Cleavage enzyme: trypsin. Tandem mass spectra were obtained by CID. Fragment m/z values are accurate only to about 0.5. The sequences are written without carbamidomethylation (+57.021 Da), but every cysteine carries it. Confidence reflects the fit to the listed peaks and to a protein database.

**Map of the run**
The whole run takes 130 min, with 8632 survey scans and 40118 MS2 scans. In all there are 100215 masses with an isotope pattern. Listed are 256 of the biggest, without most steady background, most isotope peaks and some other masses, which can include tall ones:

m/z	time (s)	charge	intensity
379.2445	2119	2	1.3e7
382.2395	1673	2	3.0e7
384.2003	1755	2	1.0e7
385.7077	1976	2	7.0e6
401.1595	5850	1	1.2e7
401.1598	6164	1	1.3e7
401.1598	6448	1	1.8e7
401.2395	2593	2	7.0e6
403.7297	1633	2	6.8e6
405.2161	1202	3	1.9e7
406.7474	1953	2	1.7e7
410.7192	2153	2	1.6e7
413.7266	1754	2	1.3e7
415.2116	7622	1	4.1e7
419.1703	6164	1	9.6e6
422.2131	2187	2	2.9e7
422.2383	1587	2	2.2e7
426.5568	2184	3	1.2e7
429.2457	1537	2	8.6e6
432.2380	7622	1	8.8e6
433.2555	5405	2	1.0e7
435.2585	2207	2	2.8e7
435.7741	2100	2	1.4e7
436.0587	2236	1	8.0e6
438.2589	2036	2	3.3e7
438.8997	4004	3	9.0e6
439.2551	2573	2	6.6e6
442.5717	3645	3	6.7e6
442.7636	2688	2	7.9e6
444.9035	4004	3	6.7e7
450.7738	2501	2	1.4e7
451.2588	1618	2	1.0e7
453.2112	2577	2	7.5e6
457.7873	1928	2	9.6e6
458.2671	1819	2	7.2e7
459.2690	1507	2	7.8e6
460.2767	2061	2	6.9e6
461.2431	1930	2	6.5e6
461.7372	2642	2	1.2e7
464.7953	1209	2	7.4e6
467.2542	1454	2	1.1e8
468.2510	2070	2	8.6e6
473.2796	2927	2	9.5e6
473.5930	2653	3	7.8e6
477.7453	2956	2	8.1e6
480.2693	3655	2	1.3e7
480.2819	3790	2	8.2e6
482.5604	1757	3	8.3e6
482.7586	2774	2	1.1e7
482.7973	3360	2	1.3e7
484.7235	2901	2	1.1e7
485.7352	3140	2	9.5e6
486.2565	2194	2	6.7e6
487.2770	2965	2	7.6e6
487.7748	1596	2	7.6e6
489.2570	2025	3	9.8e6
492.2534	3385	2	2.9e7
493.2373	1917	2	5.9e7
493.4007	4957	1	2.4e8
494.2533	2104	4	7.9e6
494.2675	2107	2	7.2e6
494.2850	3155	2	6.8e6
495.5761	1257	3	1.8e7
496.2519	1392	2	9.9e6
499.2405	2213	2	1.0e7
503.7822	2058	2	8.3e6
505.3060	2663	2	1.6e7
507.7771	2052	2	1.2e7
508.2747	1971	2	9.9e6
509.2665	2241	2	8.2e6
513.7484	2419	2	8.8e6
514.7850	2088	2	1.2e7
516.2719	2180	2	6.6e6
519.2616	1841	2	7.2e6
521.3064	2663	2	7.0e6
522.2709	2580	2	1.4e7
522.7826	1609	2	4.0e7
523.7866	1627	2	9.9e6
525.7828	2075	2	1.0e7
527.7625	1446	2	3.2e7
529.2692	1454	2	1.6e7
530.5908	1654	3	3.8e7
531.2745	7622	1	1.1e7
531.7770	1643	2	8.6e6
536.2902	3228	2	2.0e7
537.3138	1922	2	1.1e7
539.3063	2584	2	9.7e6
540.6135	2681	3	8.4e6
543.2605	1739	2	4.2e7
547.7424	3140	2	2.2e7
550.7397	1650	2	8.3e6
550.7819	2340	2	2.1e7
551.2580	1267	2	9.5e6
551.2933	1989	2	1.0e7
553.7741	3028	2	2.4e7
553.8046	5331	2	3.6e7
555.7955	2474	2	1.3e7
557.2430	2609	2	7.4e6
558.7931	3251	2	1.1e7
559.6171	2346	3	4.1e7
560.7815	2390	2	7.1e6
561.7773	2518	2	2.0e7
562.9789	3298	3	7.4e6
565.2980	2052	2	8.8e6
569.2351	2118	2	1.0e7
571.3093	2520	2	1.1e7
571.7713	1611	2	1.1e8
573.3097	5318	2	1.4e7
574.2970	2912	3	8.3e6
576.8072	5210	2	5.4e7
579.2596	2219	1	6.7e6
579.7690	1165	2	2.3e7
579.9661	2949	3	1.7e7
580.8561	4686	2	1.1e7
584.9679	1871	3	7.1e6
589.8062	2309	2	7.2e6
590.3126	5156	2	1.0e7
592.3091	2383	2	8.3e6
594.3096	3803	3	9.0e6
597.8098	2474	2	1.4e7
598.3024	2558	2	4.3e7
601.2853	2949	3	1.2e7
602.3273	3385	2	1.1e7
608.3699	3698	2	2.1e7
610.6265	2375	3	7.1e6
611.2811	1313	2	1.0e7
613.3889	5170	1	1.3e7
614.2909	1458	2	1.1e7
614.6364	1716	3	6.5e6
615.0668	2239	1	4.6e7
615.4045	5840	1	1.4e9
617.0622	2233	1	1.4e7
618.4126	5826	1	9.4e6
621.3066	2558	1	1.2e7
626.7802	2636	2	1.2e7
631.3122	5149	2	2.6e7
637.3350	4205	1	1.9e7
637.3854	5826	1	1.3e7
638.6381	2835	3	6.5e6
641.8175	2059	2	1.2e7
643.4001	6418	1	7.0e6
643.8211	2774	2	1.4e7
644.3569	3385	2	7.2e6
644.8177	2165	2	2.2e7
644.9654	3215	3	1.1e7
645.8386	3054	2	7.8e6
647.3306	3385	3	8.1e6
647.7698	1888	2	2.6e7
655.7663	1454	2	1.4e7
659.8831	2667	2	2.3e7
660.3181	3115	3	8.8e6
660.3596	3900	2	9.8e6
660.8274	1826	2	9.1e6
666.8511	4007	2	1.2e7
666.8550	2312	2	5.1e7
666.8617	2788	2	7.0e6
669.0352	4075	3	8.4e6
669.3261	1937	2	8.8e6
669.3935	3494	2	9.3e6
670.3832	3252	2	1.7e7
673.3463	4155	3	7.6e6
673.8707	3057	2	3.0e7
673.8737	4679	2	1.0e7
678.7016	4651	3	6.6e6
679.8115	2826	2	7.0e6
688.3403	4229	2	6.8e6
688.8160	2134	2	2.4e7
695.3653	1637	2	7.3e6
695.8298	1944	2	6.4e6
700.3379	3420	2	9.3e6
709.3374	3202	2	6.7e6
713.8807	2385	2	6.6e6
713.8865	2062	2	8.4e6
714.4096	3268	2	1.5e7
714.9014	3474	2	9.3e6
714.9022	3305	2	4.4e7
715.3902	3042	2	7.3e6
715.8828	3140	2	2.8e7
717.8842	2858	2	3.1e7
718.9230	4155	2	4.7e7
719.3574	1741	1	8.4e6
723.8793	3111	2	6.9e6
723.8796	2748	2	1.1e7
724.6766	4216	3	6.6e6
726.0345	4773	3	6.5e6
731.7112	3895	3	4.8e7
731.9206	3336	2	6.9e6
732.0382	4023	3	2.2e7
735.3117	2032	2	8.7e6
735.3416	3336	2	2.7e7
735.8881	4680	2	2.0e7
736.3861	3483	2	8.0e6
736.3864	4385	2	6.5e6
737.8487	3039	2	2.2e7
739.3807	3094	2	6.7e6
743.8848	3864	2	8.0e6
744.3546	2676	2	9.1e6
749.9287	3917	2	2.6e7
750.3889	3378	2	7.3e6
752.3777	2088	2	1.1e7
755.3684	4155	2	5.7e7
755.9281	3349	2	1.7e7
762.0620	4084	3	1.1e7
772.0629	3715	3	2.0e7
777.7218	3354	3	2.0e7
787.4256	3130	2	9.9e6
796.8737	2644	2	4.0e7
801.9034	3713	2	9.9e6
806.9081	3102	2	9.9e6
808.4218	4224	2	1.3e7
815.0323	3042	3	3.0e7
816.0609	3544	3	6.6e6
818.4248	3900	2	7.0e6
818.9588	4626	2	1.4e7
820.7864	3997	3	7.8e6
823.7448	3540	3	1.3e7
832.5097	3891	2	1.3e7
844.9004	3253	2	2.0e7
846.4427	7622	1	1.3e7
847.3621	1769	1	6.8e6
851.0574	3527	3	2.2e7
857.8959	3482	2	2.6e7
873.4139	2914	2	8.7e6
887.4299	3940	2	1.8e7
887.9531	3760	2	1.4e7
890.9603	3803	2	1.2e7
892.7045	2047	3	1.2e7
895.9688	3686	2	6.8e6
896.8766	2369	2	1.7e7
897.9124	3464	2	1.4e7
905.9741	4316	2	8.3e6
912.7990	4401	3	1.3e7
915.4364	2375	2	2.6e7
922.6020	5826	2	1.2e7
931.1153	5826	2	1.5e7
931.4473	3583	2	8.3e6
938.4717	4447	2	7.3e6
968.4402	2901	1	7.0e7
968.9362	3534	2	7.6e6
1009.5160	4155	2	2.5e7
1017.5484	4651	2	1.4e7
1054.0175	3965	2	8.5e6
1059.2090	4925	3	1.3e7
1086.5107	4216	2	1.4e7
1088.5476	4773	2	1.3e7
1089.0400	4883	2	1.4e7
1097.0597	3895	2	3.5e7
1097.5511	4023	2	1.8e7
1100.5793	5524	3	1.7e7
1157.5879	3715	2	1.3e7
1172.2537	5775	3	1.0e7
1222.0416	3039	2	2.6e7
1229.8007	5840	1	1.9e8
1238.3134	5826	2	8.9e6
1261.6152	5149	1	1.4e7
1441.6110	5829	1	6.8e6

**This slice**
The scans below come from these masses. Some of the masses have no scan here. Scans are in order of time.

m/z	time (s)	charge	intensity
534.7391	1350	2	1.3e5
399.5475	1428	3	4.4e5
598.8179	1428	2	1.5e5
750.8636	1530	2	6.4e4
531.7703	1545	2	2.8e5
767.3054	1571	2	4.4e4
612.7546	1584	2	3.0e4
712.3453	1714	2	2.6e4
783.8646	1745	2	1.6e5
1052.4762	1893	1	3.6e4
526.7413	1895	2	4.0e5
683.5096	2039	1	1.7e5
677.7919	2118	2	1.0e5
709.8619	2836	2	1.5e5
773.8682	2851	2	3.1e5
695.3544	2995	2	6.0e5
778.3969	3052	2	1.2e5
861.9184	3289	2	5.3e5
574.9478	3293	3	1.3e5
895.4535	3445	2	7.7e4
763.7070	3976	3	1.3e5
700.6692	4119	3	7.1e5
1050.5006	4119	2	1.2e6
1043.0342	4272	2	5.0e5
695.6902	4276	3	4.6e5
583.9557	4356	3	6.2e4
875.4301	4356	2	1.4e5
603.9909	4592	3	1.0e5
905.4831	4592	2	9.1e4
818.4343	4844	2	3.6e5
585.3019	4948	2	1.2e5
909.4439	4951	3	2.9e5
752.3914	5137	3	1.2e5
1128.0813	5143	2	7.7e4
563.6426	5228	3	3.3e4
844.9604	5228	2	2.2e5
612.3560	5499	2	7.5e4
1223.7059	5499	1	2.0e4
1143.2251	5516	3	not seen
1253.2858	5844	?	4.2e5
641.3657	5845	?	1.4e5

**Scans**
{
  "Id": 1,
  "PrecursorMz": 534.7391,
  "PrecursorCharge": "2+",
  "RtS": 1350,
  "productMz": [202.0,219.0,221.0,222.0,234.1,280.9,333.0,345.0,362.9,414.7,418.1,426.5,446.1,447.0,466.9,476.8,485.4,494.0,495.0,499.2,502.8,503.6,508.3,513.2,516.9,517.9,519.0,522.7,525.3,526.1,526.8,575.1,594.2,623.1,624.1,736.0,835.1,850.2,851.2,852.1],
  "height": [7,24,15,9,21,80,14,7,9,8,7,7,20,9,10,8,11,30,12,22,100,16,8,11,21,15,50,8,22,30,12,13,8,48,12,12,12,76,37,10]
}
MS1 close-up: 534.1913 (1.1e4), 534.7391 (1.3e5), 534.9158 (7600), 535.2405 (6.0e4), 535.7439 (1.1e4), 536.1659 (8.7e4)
Annotated peaks:
| m/z | ion |
|---|---|
| 234.1 | y2 +SK |
| 362.9 | y3 +E |
| 494.0 | y4 +M |
| 623.1 | y5 +E |
| 850.2 | y7 +NL |
| 499.2 | y8++ +M(+15.99) |
| 219.0 | b2 +AM(+15.99) |
| 333.0 | b3 +N |
| 446.1 | b4 +L |
| 575.1 | b5 +E |
| 835.1 | b7 +ME |
| 345.0 | y3-H2O |
| 418.1 | a4 |
| 495.0 | y4 13C |
| 624.1 | y5 13C |
| 851.2 | y7 13C |
Suggested sequence: AM(+15.99)NLEMESK (0.99)

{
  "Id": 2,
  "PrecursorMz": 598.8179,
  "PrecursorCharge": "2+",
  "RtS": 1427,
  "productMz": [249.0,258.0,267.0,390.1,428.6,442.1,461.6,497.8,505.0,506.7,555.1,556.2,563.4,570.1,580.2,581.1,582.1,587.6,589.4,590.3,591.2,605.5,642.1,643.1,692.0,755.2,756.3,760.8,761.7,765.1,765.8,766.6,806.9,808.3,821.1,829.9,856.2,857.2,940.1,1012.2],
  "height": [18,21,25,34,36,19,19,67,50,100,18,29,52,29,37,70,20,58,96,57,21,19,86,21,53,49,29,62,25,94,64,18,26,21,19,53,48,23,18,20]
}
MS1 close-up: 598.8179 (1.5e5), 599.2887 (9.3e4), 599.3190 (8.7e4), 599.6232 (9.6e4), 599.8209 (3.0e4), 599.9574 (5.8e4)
Annotated peaks:
| m/z | ion |
|---|---|
| 390.1 | y4 |
| 505.0 | y5 +D |
| 642.1 | y6 +H |
| 755.2 | y7 +L |
| 1012.2 | y9 +EQ |
| 506.7 | y9++ |
| 563.4 | y10++ +L |
| 442.1 | b4 |
| 555.1 | b5 +L |
| 589.4 | precursor-H2O++ |
| 643.1 | y6 13C |
| 756.3 | y7 13C |
Suggested sequence: ALEQLHDATAK (0.99)

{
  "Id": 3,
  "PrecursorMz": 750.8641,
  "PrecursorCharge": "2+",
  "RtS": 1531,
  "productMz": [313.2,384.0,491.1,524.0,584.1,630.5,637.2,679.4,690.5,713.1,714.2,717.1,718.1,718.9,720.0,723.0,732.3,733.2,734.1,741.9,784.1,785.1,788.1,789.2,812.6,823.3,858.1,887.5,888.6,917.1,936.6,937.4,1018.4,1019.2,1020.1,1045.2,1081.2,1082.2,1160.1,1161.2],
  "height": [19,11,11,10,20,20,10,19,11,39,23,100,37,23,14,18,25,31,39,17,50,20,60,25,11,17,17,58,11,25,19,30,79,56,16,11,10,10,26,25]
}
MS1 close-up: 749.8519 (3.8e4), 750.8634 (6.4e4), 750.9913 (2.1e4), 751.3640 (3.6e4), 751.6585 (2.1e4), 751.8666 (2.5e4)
Annotated peaks:
| m/z | ion |
|---|---|
| 491.1 | y5 |
| 717.1 | y7 +PE |
| 788.1 | y8 +A |
| 917.1 | y9 +E |
| 1045.2 | y10 +Q |
| 1160.1 | y11 +D |
| 584.1 | b6 |
| 713.1 | b7 +E |
| 784.1 | b8 +A |
| 1081.2 | b11 +PEA |
| 741.9 | precursor-H2O++ |
| 714.2 | b7 13C |
| 718.1 | y7 13C |
| 785.1 | b8 13C |
| 789.2 | y8 13C |
Suggested sequence: AAVVDQEAPEASGEK (0.99)

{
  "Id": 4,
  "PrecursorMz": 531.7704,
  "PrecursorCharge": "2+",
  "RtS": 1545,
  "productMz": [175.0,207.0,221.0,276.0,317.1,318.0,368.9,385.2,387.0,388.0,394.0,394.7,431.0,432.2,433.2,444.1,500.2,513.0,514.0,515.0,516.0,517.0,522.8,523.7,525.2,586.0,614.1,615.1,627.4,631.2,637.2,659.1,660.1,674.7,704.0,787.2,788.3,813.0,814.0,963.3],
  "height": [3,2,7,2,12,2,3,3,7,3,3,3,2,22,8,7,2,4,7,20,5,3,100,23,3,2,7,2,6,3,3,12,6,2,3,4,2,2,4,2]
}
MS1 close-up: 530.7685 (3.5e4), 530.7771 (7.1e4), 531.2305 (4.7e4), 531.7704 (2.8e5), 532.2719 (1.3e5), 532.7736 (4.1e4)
Annotated peaks:
| m/z | ion |
|---|---|
| 175.0 | y1 +R |
| 317.1 | y3 +AA |
| 432.2 | y4 +D |
| 659.1 | y7 +GAV |
| 787.2 | y8 +Q |
| 276.0 | b2 +QF |
| 631.2 | b6 |
| 387.0 | b3-NH3 |
| 444.1 | b4-NH3 |
| 515.0 | b5-NH3 |
| 614.1 | b6-NH3 |
| 522.8 | precursor-H2O++ |
| 516.0 | b5-NH3 13C |
| 615.1 | b6-NH3 13C |
| 660.1 | y7 13C |
| 788.3 | y8 13C |
Suggested sequence: QFQGAVDAAR (0.75)

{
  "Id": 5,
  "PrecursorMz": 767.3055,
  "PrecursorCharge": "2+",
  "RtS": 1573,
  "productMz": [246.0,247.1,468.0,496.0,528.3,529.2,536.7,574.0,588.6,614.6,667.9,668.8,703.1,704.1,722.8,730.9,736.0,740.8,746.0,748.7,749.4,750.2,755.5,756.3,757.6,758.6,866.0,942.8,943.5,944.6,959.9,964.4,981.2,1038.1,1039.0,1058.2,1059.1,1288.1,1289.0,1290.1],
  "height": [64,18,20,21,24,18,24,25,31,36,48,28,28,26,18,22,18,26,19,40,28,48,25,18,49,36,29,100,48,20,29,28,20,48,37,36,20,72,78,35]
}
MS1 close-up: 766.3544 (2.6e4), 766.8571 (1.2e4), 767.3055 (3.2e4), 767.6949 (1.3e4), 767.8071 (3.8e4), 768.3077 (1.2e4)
Annotated peaks:
| m/z | ion |
|---|---|
| 246.0 | y2 +AR |
| 574.0 | y5 +NVD |
| 703.1 | y6 +E |
| 866.0 | y7 +Y |
| 981.2 | y8 +D |
| 1038.1 | y9 +G |
| 496.0 | b4 |
| 667.9 | b6 +GD |
| 959.9 | b8 +YE |
| 1288.1 | b11 +NVD |
| 468.0 | a4 |
| 1039.0 | y9 13C |
Suggested sequence: (-17.03)-QSCHGDYENVDAR (0.99)

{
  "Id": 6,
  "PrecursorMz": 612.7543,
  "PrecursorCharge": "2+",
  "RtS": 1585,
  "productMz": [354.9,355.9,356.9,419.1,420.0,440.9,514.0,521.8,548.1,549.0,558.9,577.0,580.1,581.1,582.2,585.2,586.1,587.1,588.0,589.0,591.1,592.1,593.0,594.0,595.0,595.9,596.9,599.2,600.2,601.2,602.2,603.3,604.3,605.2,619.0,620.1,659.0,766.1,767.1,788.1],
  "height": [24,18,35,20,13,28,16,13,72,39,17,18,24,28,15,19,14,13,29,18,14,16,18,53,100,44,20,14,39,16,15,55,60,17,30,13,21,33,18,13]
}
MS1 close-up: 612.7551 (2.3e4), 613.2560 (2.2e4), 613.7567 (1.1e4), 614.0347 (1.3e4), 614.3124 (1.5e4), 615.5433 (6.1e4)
Annotated peaks:
| m/z | ion |
|---|---|
| 419.1 | y3 +EDR |
| 548.1 | y4 +E |
| 619.0 | y5 +A |
| 766.1 | y6 +F |
| 440.9 | b4-H2O |
| 588.0 | b5-H2O |
| 659.0 | b6-H2O |
| 788.1 | b7-H2O |
| 603.3 | precursor-H2O++ |
| 620.1 | y5 13C |
| 767.1 | y6 13C |
Suggested sequence: EAEEFAEEDR (0.90)

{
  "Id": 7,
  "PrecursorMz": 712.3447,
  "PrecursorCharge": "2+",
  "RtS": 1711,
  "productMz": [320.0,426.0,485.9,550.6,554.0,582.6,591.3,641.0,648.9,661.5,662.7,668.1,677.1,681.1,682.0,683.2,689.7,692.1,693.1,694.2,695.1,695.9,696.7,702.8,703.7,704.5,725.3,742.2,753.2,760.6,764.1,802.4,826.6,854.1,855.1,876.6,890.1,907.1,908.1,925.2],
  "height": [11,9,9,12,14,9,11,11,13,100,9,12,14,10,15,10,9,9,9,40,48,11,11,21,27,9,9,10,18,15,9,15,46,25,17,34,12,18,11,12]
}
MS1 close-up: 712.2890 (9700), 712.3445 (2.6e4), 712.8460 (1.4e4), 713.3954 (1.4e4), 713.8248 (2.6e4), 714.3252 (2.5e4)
Annotated peaks:
| m/z | ion |
|---|---|
| 554.0 | y4 |
| 682.0 | y5 +Q |
| 753.2 | y6 +A |
| 854.1 | y7 +T |
| 925.2 | y8 +A |
| 591.3 | y11++ +AAN |
| 742.2 | b8 |
| 855.1 | y7 13C |
Suggested sequence: LEAANATAQSYER (0.99)

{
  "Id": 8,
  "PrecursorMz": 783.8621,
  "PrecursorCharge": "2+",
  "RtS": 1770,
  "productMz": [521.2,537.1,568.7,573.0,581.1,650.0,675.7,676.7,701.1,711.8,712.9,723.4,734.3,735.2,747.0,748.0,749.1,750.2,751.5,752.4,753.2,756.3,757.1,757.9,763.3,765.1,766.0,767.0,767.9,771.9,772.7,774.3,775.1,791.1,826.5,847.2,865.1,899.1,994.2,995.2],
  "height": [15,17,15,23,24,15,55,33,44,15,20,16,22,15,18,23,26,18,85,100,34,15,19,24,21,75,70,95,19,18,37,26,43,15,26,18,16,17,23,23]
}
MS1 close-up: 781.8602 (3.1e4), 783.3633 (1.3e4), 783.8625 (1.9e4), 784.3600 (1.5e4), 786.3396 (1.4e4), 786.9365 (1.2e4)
Annotated peaks:
| m/z | ion |
|---|---|
| 521.2 | y5 |
| 675.7 | y13++ |
| 775.1 | precursor-H2O++ |
Suggested sequence: SEVGSLEQSESAESK (0.90)

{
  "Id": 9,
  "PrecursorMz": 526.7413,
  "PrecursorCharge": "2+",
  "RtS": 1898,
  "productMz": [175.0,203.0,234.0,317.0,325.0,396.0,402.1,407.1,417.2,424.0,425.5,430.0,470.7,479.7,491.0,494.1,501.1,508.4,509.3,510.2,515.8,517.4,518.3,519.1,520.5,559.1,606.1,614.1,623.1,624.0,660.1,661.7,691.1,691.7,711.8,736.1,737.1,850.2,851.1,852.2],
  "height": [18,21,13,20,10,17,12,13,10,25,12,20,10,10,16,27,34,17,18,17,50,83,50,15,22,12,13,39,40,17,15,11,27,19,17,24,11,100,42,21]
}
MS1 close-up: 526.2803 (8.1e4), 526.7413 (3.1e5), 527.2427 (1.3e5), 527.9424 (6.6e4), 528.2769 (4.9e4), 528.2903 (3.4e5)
Relative to scan 1, the neutral mass is about 16.00 Da lighter. Shared peaks include scan 1's y2, y4, y5 and y7. Moved by the same mass, divided by the ion's charge: scan 1's b2 to 203.0, b3 to 317.0, b4 to 430.0, b5 to 559.1, y8++ to 491.0.
Annotated peaks:
| m/z | ion |
|---|---|
| 234.0 | y2 +SK |
| 494.1 | y4 +ME |
| 623.1 | y5 +E |
| 736.1 | y6 +L |
| 850.2 | y7 +N |
| 425.5 | y7++ |
| 491.0 | y8++ +M |
| 203.0 | b2 +AM |
| 317.0 | b3 +N |
| 430.0 | b4 +L |
| 559.1 | b5 +E |
| 606.1 | y5-NH3 |
| 175.0 | a2 |
| 402.1 | a4 |
| 517.4 | precursor-H2O++ |
| 624.0 | y5 13C |
| 737.1 | y6 13C |
| 851.1 | y7 13C |
Suggested sequence: AMNLEMESK (0.99)

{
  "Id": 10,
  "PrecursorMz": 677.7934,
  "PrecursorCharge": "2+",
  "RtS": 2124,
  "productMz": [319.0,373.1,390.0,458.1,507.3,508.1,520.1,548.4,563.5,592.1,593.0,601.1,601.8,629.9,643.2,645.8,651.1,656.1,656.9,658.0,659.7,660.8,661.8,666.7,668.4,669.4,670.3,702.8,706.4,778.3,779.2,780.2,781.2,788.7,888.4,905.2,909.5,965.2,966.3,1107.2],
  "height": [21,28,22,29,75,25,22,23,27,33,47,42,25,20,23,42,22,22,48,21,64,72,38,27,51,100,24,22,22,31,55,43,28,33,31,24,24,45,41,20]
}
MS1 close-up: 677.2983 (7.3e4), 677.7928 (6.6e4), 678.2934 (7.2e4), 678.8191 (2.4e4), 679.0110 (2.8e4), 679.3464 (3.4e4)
Annotated peaks:
| m/z | ion |
|---|---|
| 373.1 | y3 +PEK |
| 520.1 | y4 +F |
| 779.2 | y6 +VC |
| 965.2 | y8 +GE |
| 1107.2 | y10 +AA |
| 319.0 | b3 +CSA |
| 390.0 | b4 +A |
| 668.4 | precursor-H2O++ |
Suggested sequence: CSAAGEVCFPEK (0.98)

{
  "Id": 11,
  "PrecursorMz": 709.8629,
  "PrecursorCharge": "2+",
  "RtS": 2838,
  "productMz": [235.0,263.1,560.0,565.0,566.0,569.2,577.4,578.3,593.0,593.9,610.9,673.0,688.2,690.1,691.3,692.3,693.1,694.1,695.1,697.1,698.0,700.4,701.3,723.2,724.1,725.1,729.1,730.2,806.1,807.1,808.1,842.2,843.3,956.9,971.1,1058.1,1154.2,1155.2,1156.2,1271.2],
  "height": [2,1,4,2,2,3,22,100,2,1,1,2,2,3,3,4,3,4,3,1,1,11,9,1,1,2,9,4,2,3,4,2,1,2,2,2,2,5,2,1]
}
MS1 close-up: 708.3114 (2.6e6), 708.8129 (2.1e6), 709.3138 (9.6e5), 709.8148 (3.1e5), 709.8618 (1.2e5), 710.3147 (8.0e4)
Annotated peaks: nothing assigned
Suggested sequence: no reliable match

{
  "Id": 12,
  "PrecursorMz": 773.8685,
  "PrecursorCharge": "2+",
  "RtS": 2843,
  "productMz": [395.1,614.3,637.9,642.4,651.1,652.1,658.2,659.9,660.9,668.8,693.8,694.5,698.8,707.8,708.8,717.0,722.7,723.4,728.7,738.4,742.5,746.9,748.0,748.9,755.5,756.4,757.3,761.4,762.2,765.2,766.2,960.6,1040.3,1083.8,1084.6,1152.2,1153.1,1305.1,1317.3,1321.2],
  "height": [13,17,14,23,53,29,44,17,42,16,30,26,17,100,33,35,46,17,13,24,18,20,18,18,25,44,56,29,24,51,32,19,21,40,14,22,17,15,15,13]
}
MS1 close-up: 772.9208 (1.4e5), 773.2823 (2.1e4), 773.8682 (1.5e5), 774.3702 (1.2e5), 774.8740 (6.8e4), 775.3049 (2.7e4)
Annotated peaks:
| m/z | ion |
|---|---|
| 395.1 | y3 +YVN |
| 660.9 | y13++ |
| 707.8 | b14++ |
| 765.2 | precursor-H2O++ |
Suggested sequence: LISDGSGAHAGWYVN (0.99)

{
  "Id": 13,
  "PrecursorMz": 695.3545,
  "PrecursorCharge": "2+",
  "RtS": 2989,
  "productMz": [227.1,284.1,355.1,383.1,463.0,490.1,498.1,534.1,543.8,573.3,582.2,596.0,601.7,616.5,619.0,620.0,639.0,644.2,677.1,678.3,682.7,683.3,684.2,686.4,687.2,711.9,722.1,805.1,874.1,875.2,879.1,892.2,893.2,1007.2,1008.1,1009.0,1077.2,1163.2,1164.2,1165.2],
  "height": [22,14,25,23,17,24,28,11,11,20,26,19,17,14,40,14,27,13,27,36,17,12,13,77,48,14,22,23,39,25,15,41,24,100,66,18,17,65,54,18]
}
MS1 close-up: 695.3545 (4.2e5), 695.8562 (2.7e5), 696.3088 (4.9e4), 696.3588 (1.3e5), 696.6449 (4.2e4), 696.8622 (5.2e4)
Annotated peaks:
| m/z | ion |
|---|---|
| 490.1 | y4 |
| 619.0 | y5 +E |
| 805.1 | y6 +W |
| 892.2 | y7 +S |
| 1007.2 | y8 +D |
| 1163.2 | y10 +GV |
| 582.2 | y10++ |
| 227.1 | b2 +LL |
| 284.1 | b3 +G |
| 383.1 | b4 +V |
| 498.1 | b5 +D |
| 355.1 | a4 |
| 686.4 | precursor-H2O++ |
| 620.0 | y5 13C |
| 893.2 | y7 13C |
| 1008.1 | y8 13C |
| 1164.2 | y10 13C |
Suggested sequence: LLGVDSWENTQK (0.99)

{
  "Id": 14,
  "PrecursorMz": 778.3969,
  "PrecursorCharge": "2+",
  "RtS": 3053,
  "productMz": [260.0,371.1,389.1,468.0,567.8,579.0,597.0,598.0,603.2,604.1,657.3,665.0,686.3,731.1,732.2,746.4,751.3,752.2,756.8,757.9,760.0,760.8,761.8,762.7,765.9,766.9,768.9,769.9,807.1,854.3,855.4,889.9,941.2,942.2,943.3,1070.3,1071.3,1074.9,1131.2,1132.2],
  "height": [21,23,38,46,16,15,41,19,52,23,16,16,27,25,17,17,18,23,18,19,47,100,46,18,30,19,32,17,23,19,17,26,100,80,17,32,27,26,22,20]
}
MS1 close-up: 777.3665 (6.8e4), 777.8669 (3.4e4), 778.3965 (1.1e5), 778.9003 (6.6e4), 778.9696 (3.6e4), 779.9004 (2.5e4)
Annotated peaks:
| m/z | ion |
|---|---|
| 260.0 | y2 +LK |
| 389.1 | y3 +E |
| 603.2 | y5 +TI |
| 731.1 | y6 +Q |
| 941.2 | y8 +PL |
| 1070.3 | y9 +E |
| 468.0 | b5-H2O |
| 597.0 | b6-H2O |
| 807.1 | b8-H2O |
| 371.1 | b4 or y3-H2O |
| 768.9 | precursor-H2O++ |
| 598.0 | b6-H2O 13C |
| 604.1 | y5 13C |
| 1071.3 | y9 13C |
Suggested sequence: EPSGDEPLQTIELK (0.99)

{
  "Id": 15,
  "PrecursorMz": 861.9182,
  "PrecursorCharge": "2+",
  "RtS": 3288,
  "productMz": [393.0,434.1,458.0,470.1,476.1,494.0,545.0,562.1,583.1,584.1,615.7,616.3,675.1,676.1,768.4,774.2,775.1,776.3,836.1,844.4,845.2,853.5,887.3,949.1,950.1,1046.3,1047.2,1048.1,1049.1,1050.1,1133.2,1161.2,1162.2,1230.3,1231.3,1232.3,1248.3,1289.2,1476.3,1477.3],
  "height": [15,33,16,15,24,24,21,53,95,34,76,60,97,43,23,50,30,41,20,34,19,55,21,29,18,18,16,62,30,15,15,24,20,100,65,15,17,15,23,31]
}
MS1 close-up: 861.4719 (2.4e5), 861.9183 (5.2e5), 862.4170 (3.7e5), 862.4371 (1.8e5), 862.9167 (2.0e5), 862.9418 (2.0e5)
Annotated peaks:
| m/z | ion |
|---|---|
| 434.1 | y4 |
| 562.1 | y5 +Q |
| 675.1 | y6 +I |
| 774.2 | y7 +V |
| 887.3 | y8 +L |
| 1133.2 | y10 +DM |
| 1248.3 | y11 +D |
| 1476.3 | y13 +VE |
| 836.1 | b7 |
| 949.1 | b8 +L |
| 1048.1 | b9 +V |
| 1161.2 | b10 +I |
| 1289.2 | b11 +Q |
| 545.0 | y5-NH3 |
| 458.0 | b4-NH3 |
| 676.1 | y6 13C |
| 775.1 | y7 13C |
| 950.1 | b8 13C |
| 1049.1 | b9 13C |
| 1162.2 | b10 13C |
Suggested sequence: VM(+15.99)VEDDMLVIQGETK (0.95); VMVEDDM(+15.99)LVIQGETK (0.05)

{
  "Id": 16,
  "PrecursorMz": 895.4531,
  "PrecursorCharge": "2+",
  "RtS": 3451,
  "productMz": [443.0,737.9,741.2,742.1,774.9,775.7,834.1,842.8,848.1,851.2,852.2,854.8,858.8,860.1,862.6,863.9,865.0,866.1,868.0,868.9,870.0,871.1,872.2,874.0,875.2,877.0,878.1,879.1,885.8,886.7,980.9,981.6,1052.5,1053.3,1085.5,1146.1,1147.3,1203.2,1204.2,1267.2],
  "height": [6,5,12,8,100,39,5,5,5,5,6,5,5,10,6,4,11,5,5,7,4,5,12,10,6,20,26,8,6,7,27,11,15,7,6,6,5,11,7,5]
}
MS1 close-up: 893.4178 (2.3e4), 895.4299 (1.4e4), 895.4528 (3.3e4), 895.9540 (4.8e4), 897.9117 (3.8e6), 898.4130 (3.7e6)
Annotated peaks:
| m/z | ion |
|---|---|
| 1203.2 | y13 |
| 774.9 | y16++ +PTF |
| 860.1 | y18++ +GI |
| 741.2 | b8 |
| 1204.2 | y13 13C |
Suggested sequence: AGIPTFGPSSEAAALEGSK (0.90)

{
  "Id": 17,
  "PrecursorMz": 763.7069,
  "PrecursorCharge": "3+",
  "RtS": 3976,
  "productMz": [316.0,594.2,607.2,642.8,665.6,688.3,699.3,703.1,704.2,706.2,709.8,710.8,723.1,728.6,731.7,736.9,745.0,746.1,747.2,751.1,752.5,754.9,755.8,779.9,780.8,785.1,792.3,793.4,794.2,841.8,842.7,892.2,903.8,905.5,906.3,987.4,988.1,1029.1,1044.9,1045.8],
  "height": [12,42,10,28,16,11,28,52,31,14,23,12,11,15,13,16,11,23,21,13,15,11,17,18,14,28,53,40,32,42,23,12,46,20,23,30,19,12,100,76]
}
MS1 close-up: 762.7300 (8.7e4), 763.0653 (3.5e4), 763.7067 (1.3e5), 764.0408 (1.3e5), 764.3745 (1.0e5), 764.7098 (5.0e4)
Annotated peaks:
| m/z | ion |
|---|---|
| 703.1 | y7 |
| 642.8 | y12++ |
| 699.3 | y13++ +L |
| 792.3 | y14++ +W |
| 841.8 | y15++ +V |
| 906.3 | y16++ +Q |
| 1044.9 | y18++ +DY |
| 316.0 | b3 +SLD |
| 607.2 | b5 +YQ |
| 706.2 | b6 +V |
| 892.2 | b7 +W |
| 688.3 | b6-H2O |
| 785.1 | b13-H2O++ |
| 987.4 | y17++ or b8-H2O |
| 704.2 | y7 13C |
Suggested sequence: SLDYQVWLDEHSIGGAELQ(+0.98)K (0.90)

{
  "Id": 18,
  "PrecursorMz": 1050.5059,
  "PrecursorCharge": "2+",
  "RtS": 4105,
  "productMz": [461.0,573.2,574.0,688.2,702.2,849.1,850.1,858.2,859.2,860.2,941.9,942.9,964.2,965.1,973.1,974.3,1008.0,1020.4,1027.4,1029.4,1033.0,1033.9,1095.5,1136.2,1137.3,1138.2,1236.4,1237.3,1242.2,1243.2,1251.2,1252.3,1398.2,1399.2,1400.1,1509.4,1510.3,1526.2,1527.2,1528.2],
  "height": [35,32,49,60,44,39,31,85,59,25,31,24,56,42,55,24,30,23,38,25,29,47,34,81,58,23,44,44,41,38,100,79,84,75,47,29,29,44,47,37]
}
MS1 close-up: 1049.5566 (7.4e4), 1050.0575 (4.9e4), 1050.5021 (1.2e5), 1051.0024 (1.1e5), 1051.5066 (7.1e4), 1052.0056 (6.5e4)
Annotated peaks:
| m/z | ion |
|---|---|
| 573.2 | y5 |
| 688.2 | y6 +D |
| 858.2 | y8 +GL |
| 973.1 | y9 +D |
| 1136.2 | y10 +Y |
| 1251.2 | y11 +D |
| 1398.2 | y12 +F |
| 1526.2 | y13 +Q |
| 461.0 | b4 |
| 574.0 | b5 +L |
| 702.2 | b6 +Q |
| 849.1 | b7 +F |
| 964.2 | b8 +D |
| 1242.2 | b10 +YD |
| 1527.2 | b13 +GLD |
| 1509.4 | b13-H2O or y13-NH3 |
| 859.2 | y8 13C |
| 965.1 | b8 13C |
| 1137.3 | y10 13C |
| 1243.2 | b10 13C |
| 1252.3 | y11 13C |
| 1399.2 | y12 13C |
| 1528.2 | b13 13C |
Suggested sequence: PAEYLQFDYDGLDQNLAK (0.90)

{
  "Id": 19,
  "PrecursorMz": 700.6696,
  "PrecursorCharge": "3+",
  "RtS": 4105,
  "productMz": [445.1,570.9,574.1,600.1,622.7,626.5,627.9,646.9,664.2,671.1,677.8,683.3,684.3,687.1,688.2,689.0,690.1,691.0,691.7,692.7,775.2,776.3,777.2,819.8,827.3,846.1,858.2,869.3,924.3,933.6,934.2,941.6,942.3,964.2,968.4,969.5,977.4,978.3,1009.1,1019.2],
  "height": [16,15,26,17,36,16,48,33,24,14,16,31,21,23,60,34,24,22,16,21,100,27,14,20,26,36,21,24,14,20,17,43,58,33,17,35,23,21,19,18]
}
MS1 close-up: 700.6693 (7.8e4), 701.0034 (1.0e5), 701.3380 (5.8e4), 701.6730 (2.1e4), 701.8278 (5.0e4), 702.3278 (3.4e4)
Same neutral mass as scan 18, at another charge and at about the same time. Recurring here: that scan's b5, b8, y6 and y8.
Annotated peaks:
| m/z | ion |
|---|---|
| 445.1 | y4 |
| 688.2 | y6 +DQ |
| 858.2 | y8 +GL |
| 626.5 | y11++ +DYD |
| 574.1 | b5 |
| 964.2 | b8 +QFD |
| 942.3 | b16++ |
| 977.4 | b17++ +A |
| 671.1 | y6-NH3 |
| 968.4 | b17-H2O++ |
Suggested sequence: PAEYLQFDYDGLDQNLAK (0.80)

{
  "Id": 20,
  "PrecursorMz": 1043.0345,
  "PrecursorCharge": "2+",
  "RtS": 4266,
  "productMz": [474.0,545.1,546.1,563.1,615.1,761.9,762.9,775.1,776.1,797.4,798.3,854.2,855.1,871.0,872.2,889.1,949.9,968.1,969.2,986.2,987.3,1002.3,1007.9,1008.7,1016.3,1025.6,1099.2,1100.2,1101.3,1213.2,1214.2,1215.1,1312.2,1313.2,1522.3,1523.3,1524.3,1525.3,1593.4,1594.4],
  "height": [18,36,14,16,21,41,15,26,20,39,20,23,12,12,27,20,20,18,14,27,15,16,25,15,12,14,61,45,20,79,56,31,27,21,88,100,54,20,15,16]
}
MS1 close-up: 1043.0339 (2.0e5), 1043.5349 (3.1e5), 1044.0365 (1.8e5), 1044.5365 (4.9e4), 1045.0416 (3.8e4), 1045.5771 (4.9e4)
Annotated peaks:
| m/z | ion |
|---|---|
| 615.1 | y5 |
| 775.1 | y6 +C |
| 889.1 | y7 +N |
| 1002.3 | y8 +I |
| 1099.2 | y9 +P |
| 1213.2 | y10 +N |
| 1312.2 | y11 +V |
| 1522.3 | y13 +PI |
| 761.9 | y13++ |
| 1593.4 | y14 +A |
| 797.4 | y14++ |
| 949.9 | y17++ +SAF |
| 563.1 | b6 |
| 872.2 | b9 +PIV |
| 986.2 | b10 +N |
| 474.0 | b5-H2O |
| 545.1 | b6-H2O |
| 854.2 | b9-H2O |
| 968.1 | b10-H2O |
| 871.0 | y15++ or y7-H2O |
| 546.1 | b6-H2O 13C |
| 855.1 | b9-H2O 13C |
| 987.3 | b10 13C |
| 1100.2 | y9 13C |
| 1214.2 | y10 13C |
| 1313.2 | y11 13C |
| 1523.3 | y13 13C |
| 1594.4 | y14 13C |
Suggested sequence: SVSAFAPIVNPINCPWGQK (0.99)

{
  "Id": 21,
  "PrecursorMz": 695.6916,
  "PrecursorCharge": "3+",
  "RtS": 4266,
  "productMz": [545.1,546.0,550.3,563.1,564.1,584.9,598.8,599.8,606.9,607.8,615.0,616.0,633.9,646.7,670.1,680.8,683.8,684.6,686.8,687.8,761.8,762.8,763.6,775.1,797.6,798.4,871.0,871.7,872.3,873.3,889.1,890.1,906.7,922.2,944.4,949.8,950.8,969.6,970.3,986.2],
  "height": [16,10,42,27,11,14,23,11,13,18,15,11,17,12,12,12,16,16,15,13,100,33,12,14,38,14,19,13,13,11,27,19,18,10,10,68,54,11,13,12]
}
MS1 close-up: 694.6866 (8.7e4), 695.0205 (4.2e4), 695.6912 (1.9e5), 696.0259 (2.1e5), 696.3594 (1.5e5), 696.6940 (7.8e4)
The same neutral mass as scan 20, at another charge and at about the same time. Recurring here: scan 20's b6, b9, y5, y6, y7, y13++, y14++ and y17++.
Annotated peaks:
| m/z | ion |
|---|---|
| 615.0 | y5 |
| 775.1 | y6 +C |
| 889.1 | y7 +N |
| 550.3 | y9++ +PI |
| 761.8 | y13++ |
| 797.6 | y14++ +A |
| 871.0 | y15++ +F |
| 949.8 | y17++ +SA |
| 563.1 | b6 |
| 872.3 | b9 +PIV |
| 545.1 | b6-H2O |
| 564.1 | b6 13C |
| 890.1 | y7 13C |
Suggested sequence: SVSAFAPIVNPINCPWGQK (0.99)

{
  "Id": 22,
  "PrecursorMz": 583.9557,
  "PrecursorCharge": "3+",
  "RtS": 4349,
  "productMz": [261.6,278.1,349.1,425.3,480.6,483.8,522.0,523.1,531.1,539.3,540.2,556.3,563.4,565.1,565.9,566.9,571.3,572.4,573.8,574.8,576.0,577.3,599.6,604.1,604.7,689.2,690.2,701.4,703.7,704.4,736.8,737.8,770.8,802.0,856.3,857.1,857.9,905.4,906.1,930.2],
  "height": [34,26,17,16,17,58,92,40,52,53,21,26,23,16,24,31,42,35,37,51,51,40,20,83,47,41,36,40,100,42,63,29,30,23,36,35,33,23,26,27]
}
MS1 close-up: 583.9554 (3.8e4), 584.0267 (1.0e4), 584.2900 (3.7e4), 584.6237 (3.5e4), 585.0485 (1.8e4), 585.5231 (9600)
Annotated peaks:
| m/z | ion |
|---|---|
| 278.1 | y2 +MK |
| 349.1 | y3 +A |
| 689.2 | y6 +LNL |
| 539.3 | y9++ +QEM |
| 703.7 | y12++ +QTV |
| 930.2 | b8 |
| 531.1 | b9++ +M |
| 701.4 | b12++ +LNL |
| 736.8 | b13++ +A |
| 802.0 | b14++ +M |
Suggested sequence: TNEQTVQEMLNLAMK (0.99)

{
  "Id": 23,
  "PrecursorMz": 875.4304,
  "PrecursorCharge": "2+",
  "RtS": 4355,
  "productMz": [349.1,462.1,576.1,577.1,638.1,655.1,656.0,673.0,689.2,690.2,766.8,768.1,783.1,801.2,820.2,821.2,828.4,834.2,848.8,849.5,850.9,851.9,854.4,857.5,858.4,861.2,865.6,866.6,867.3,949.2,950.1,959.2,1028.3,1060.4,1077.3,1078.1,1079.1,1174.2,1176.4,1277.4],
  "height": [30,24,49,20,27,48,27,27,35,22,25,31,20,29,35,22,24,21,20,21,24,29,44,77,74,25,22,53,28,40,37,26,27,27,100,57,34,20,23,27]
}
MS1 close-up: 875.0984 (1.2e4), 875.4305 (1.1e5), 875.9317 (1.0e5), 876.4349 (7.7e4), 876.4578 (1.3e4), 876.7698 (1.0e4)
Annotated peaks:
| m/z | ion |
|---|---|
| 349.1 | y3 +AMK |
| 462.1 | y4 +L |
| 576.1 | y5 +N |
| 689.2 | y6 +L |
| 820.2 | y7 +M |
| 949.2 | y8 +E |
| 1077.3 | y9 +Q |
| 1176.4 | y10 +V |
| 1277.4 | y11 +T |
| 768.1 | y13++ +EQ |
| 673.0 | b6 |
| 801.2 | b7 +Q |
| 1174.2 | b10 +EML |
| 655.1 | b6-H2O |
| 783.1 | b7-H2O |
| 866.6 | precursor-H2O++ |
| 577.1 | y5 13C |
| 821.2 | y7 13C |
| 1078.1 | y9 13C |
Suggested sequence: TNEQTVQEMLNLAMK (0.99)

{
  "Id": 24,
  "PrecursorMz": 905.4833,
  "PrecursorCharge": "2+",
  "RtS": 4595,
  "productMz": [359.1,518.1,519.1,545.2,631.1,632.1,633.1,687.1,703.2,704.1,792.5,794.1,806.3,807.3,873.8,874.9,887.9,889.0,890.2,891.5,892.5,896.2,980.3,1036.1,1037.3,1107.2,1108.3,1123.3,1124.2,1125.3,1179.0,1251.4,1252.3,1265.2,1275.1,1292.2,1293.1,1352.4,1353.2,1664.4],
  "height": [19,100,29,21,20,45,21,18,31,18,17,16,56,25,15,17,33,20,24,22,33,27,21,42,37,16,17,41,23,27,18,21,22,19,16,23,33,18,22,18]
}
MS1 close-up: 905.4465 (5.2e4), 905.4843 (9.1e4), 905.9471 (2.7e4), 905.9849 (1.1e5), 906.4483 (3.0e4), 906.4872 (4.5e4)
Annotated peaks:
| m/z | ion |
|---|---|
| 359.1 | y3 +LVK |
| 545.2 | y4 +W |
| 632.1 | y5 +S |
| 703.2 | y6 +A |
| 1036.1 | y9 +GYI |
| 1123.3 | y10 +S |
| 1251.4 | y12 +GA |
| 1352.4 | y13 +T |
| 806.3 | y15++ +CV |
| 687.1 | b7 |
| 1107.2 | b11 |
| 1265.2 | b13 +AS |
| 896.2 | precursor-H2O++ |
| 633.1 | y5 13C |
| 704.1 | y6 13C |
| 1124.2 | y10 13C |
Suggested sequence: VVCVTGASGYIASWLVK (0.99)

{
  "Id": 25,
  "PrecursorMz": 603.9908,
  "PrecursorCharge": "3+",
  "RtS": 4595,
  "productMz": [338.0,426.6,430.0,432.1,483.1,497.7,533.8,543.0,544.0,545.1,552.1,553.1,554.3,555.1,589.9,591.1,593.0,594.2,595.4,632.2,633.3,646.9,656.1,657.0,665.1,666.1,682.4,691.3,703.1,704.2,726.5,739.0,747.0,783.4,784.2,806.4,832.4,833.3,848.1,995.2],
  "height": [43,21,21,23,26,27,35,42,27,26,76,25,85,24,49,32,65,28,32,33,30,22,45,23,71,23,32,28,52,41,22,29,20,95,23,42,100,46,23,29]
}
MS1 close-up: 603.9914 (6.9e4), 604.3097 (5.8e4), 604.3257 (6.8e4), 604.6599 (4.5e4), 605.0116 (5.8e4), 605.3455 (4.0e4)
Annotated peaks:
| m/z | ion |
|---|---|
| 632.2 | y5 |
| 806.4 | y15++ |
| 497.7 | b10++ |
| 554.3 | b11++ +I |
| 589.9 | b12++ +A |
| 832.4 | b16++ |
| 726.5 | y14++ or b14++ |
Suggested sequence: VVCVTGASGYIASWLVK (0.90)

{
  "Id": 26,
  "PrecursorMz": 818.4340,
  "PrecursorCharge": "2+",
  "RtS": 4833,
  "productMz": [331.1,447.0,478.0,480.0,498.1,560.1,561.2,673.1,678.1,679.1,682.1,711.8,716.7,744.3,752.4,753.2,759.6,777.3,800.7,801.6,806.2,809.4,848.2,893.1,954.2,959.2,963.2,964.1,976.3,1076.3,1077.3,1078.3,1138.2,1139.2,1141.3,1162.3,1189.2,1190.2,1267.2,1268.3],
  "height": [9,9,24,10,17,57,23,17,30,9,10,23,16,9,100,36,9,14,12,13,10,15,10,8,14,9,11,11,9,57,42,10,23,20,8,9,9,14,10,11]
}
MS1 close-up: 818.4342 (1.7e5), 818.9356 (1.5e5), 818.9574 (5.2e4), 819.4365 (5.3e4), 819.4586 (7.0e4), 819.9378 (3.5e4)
Annotated peaks:
| m/z | ion |
|---|---|
| 447.0 | y4 |
| 560.1 | y5 +L |
| 673.1 | y6 +I |
| 744.3 | y7 +A |
| 954.2 | y9 +PL |
| 1138.2 | y11 +PS |
| 498.1 | b5 |
| 682.1 | b7 +PS |
| 963.2 | b10 +PLA |
| 1076.3 | b11 +I |
| 480.0 | b5-H2O |
| 809.4 | precursor-H2O++ |
| 561.2 | y5 13C |
| 1077.3 | b11 13C |
| 1139.2 | y11 13C |
Suggested sequence: IGPTEPSPLAILENAN (0.90)

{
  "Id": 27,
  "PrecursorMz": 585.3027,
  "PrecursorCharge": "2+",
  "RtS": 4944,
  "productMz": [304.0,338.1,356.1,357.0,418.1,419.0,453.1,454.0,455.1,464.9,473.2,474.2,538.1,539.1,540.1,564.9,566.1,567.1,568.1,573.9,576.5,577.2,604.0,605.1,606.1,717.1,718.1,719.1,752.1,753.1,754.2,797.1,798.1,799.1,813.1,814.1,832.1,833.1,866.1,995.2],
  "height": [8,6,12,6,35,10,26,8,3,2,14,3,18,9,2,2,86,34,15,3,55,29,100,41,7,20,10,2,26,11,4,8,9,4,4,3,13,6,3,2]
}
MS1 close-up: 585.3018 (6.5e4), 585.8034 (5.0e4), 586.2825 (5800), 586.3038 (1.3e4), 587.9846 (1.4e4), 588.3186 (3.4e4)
Annotated peaks:
| m/z | ion |
|---|---|
| 304.0 | y2 +ER |
| 418.1 | y3 +N |
| 604.0 | y4 +W |
| 717.1 | y5 +I |
| 832.1 | y6 +D |
| 473.2 | y7++ +L |
| 338.1 | b3 +(-17.03)-QLL |
| 453.1 | b4 +D |
| 566.1 | b5 +I |
| 752.1 | b6 +W |
| 866.1 | b7 +N |
| 995.2 | b8 +E |
| 538.1 | a5 |
| 576.5 | precursor-H2O++ |
| 419.0 | y3 13C |
| 454.0 | b4 13C |
| 567.1 | b5 13C |
| 605.1 | y4 13C |
| 718.1 | y5 13C |
| 753.1 | b6 13C |
| 833.1 | y6 13C |
Suggested sequence: (-17.03)-QLLDIWNER (0.99)

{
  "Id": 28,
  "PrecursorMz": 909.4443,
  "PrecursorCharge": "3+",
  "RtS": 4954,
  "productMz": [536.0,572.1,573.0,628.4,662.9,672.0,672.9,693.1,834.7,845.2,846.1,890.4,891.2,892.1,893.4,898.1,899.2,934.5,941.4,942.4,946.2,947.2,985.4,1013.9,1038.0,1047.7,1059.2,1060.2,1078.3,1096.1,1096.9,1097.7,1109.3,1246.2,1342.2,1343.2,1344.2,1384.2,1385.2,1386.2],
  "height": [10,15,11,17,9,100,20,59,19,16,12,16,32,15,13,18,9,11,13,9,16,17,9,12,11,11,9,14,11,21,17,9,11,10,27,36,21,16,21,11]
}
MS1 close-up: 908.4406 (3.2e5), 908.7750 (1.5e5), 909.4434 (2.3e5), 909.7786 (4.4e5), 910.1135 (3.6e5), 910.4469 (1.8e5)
Annotated peaks:
| m/z | ion |
|---|---|
| 572.1 | y4 |
| 845.2 | y6 +SW |
| 946.2 | y7 +T |
| 1059.2 | y8 +L |
| 672.0 | y11++ +PGE |
| 1047.7 | y18++ |
| 1096.1 | y19++ +P |
| 536.0 | b4 |
| 898.1 | b8 |
| 628.4 | b11++ +PLF |
| 693.1 | b12++ +E |
| 834.7 | b15++ +PGE |
| 891.2 | b16++ +L |
| 1078.3 | b19++ +TSW |
| 941.4 | b17++ or y16-H2O++ |
| 899.2 | b8 13C |
Suggested sequence: DYKEPPPAPLFEPGELTSWSFYR (0.90)

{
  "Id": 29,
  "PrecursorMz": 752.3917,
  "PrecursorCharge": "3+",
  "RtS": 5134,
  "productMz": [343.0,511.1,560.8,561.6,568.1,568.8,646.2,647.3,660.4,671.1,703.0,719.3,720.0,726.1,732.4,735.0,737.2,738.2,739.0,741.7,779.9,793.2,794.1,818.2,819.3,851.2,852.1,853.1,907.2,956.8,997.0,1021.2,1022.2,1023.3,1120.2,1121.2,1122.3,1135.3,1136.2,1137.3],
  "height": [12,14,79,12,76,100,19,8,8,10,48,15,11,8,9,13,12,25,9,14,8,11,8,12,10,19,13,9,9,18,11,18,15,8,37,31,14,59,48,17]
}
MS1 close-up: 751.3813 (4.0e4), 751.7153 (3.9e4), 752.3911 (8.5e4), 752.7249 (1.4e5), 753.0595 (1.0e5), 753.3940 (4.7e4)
Annotated peaks:
| m/z | ion |
|---|---|
| 343.0 | y3 +PVK |
| 671.1 | y7 |
| 818.2 | y8 +F |
| 1135.3 | y11 +PGY |
| 568.1 | y11++ |
| 646.2 | y13++ +GV |
| 703.0 | y14++ +I |
| 738.2 | y15++ +A |
| 997.0 | y19++ |
| 851.2 | b7 |
| 1120.2 | b10 +IGV |
| 560.8 | b10++ |
| 719.3 | b13++ +PGY |
| 793.2 | b14++ +F |
| 907.2 | b17++ +N(+0.98)GG |
| 956.8 | b18++ +V |
| 511.1 | b9++ or y10-NH3++ |
| 1021.2 | b9 or y10-NH3 |
| 852.1 | b7 13C |
| 1121.2 | b10 13C |
| 1136.2 | y11 13C |
Suggested sequence: VYCPLFAIGVPGYFN(+0.98)GGVPVK (0.85)

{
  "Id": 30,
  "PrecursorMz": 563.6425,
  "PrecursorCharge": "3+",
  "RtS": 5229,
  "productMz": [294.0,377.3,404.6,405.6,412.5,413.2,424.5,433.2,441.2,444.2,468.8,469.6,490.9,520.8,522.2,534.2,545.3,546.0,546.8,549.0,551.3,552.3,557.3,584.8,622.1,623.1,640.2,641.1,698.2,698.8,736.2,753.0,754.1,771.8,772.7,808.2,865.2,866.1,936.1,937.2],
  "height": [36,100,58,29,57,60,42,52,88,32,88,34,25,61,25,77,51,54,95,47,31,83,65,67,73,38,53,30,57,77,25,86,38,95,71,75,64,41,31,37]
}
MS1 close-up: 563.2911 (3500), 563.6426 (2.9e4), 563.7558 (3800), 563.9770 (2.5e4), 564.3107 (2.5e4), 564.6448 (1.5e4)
Annotated peaks:
| m/z | ion |
|---|---|
| 294.0 | y2 +FK |
| 622.1 | y5 +TQV |
| 808.2 | y6 +W |
| 865.2 | y7 +G |
| 433.2 | y7++ |
| 468.8 | y8++ +A |
| 640.2 | b6 |
| 377.3 | b7++ +L |
| 412.5 | b8++ +A |
| 441.2 | b9++ +G |
| 534.2 | b10++ +W |
| 584.8 | b11++ +T |
| 698.2 | b13++ +QV |
| 771.8 | b14++ +F |
| 736.2 | b7-NH3 |
| 623.1 | y5 13C |
| 866.1 | y7 13C |
Suggested sequence: ANINNLLAGWTQVFK (0.99)

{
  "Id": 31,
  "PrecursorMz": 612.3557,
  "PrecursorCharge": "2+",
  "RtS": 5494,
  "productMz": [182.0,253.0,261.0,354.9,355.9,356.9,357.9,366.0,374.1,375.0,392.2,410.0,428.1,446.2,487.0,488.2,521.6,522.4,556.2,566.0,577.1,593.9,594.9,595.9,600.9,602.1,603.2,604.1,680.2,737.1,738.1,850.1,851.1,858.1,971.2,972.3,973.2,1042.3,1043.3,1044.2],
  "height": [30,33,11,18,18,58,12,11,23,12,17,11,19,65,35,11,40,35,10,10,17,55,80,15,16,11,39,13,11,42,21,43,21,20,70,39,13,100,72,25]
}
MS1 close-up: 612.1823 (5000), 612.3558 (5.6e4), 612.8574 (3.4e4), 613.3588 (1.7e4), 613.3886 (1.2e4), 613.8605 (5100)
Annotated peaks:
| m/z | ion |
|---|---|
| 182.0 | y1 +Y |
| 253.0 | y2 +A |
| 366.0 | y3 +L |
| 566.0 | y5 +SL |
| 680.2 | y7 +GG |
| 737.1 | y8 +G |
| 850.1 | y9 +L |
| 261.0 | b2 +FL |
| 374.1 | b3 +I |
| 487.0 | b4 +L |
| 600.9 | b6 +GG |
| 858.1 | b9 +GSL |
| 971.2 | b10 +L |
| 1042.3 | b11 +A |
| 603.2 | precursor-H2O++ |
| 738.1 | y8 13C |
| 851.1 | y9 13C |
| 972.3 | b10 13C |
| 1043.3 | b11 13C |
Suggested sequence: FLILGGGSLLAY (0.99)

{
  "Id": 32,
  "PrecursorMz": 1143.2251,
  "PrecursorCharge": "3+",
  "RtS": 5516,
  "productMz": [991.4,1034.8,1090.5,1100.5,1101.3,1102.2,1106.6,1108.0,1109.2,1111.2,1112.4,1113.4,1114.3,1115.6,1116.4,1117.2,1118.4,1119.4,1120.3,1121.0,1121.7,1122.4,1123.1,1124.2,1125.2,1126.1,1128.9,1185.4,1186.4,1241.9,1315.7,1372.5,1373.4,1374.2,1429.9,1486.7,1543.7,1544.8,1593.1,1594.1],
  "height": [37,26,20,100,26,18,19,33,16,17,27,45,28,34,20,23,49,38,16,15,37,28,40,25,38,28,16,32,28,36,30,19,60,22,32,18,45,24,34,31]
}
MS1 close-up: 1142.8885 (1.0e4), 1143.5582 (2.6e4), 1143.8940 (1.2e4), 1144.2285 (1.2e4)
Annotated peaks:
| m/z | ion |
|---|---|
| 1034.8 | y19++ |
| 1185.4 | y21++ +DW |
| 1241.9 | y22++ +I |
| 1315.7 | y23++ +F |
| 1373.4 | y24++ +D |
| 1429.9 | y25++ +L |
| 1543.7 | y27++ +DL |
| 1593.1 | y28++ +V |
| 991.4 | y18++ or y26+++ |
| 1486.7 | b13-NH3 or y26++ |
Suggested sequence: NQVDLLDFIDWSGLECLNQSSNHSIPNALK (0.90)

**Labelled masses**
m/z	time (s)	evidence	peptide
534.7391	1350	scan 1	AM(+15.99)NLEMESK
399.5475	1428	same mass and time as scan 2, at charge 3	ALEQLHDATAK
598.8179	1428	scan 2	ALEQLHDATAK
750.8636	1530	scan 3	AAVVDQEAPEASGEK
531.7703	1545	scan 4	QFQGAVDAAR (uncertain)
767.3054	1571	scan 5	(-17.03)-QSCHGDYENVDAR
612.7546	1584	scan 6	EAEEFAEEDR
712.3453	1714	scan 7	LEAANATAQSYER
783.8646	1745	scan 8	SEVGSLEQSESAESK
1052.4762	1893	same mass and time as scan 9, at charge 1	AMNLEMESK
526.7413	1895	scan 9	AMNLEMESK
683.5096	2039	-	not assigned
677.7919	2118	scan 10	CSAAGEVCFPEK
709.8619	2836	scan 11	not assigned
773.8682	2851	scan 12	LISDGSGAHAGWYVN
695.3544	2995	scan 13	LLGVDSWENTQK
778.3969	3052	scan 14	EPSGDEPLQTIELK
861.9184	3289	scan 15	VM(+15.99)VEDDMLVIQGETK (site uncertain)
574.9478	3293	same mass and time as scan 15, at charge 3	VM(+15.99)VEDDMLVIQGETK (site uncertain)
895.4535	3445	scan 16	AGIPTFGPSSEAAALEGSK
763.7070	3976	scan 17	SLDYQVWLDEHSIGGAELQ(+0.98)K
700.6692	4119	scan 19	PAEYLQFDYDGLDQNLAK (uncertain)
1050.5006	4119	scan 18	PAEYLQFDYDGLDQNLAK
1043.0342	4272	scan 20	SVSAFAPIVNPINCPWGQK
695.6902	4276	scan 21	SVSAFAPIVNPINCPWGQK
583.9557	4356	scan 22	TNEQTVQEMLNLAMK
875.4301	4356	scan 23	TNEQTVQEMLNLAMK
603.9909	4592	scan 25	VVCVTGASGYIASWLVK
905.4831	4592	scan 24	VVCVTGASGYIASWLVK
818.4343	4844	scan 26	IGPTEPSPLAILENAN
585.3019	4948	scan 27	(-17.03)-QLLDIWNER
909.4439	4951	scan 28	DYKEPPPAPLFEPGELTSWSFYR
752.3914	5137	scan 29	VYCPLFAIGVPGYFN(+0.98)GGVPVK
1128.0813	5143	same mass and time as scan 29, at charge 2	VYCPLFAIGVPGYFN(+0.98)GGVPVK
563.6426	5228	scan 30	ANINNLLAGWTQVFK
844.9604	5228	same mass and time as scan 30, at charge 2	ANINNLLAGWTQVFK
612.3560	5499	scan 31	FLILGGGSLLAY
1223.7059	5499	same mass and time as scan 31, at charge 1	FLILGGGSLLAY
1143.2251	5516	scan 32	NQVDLLDFIDWSGLECLNQSSNHSIPNALK
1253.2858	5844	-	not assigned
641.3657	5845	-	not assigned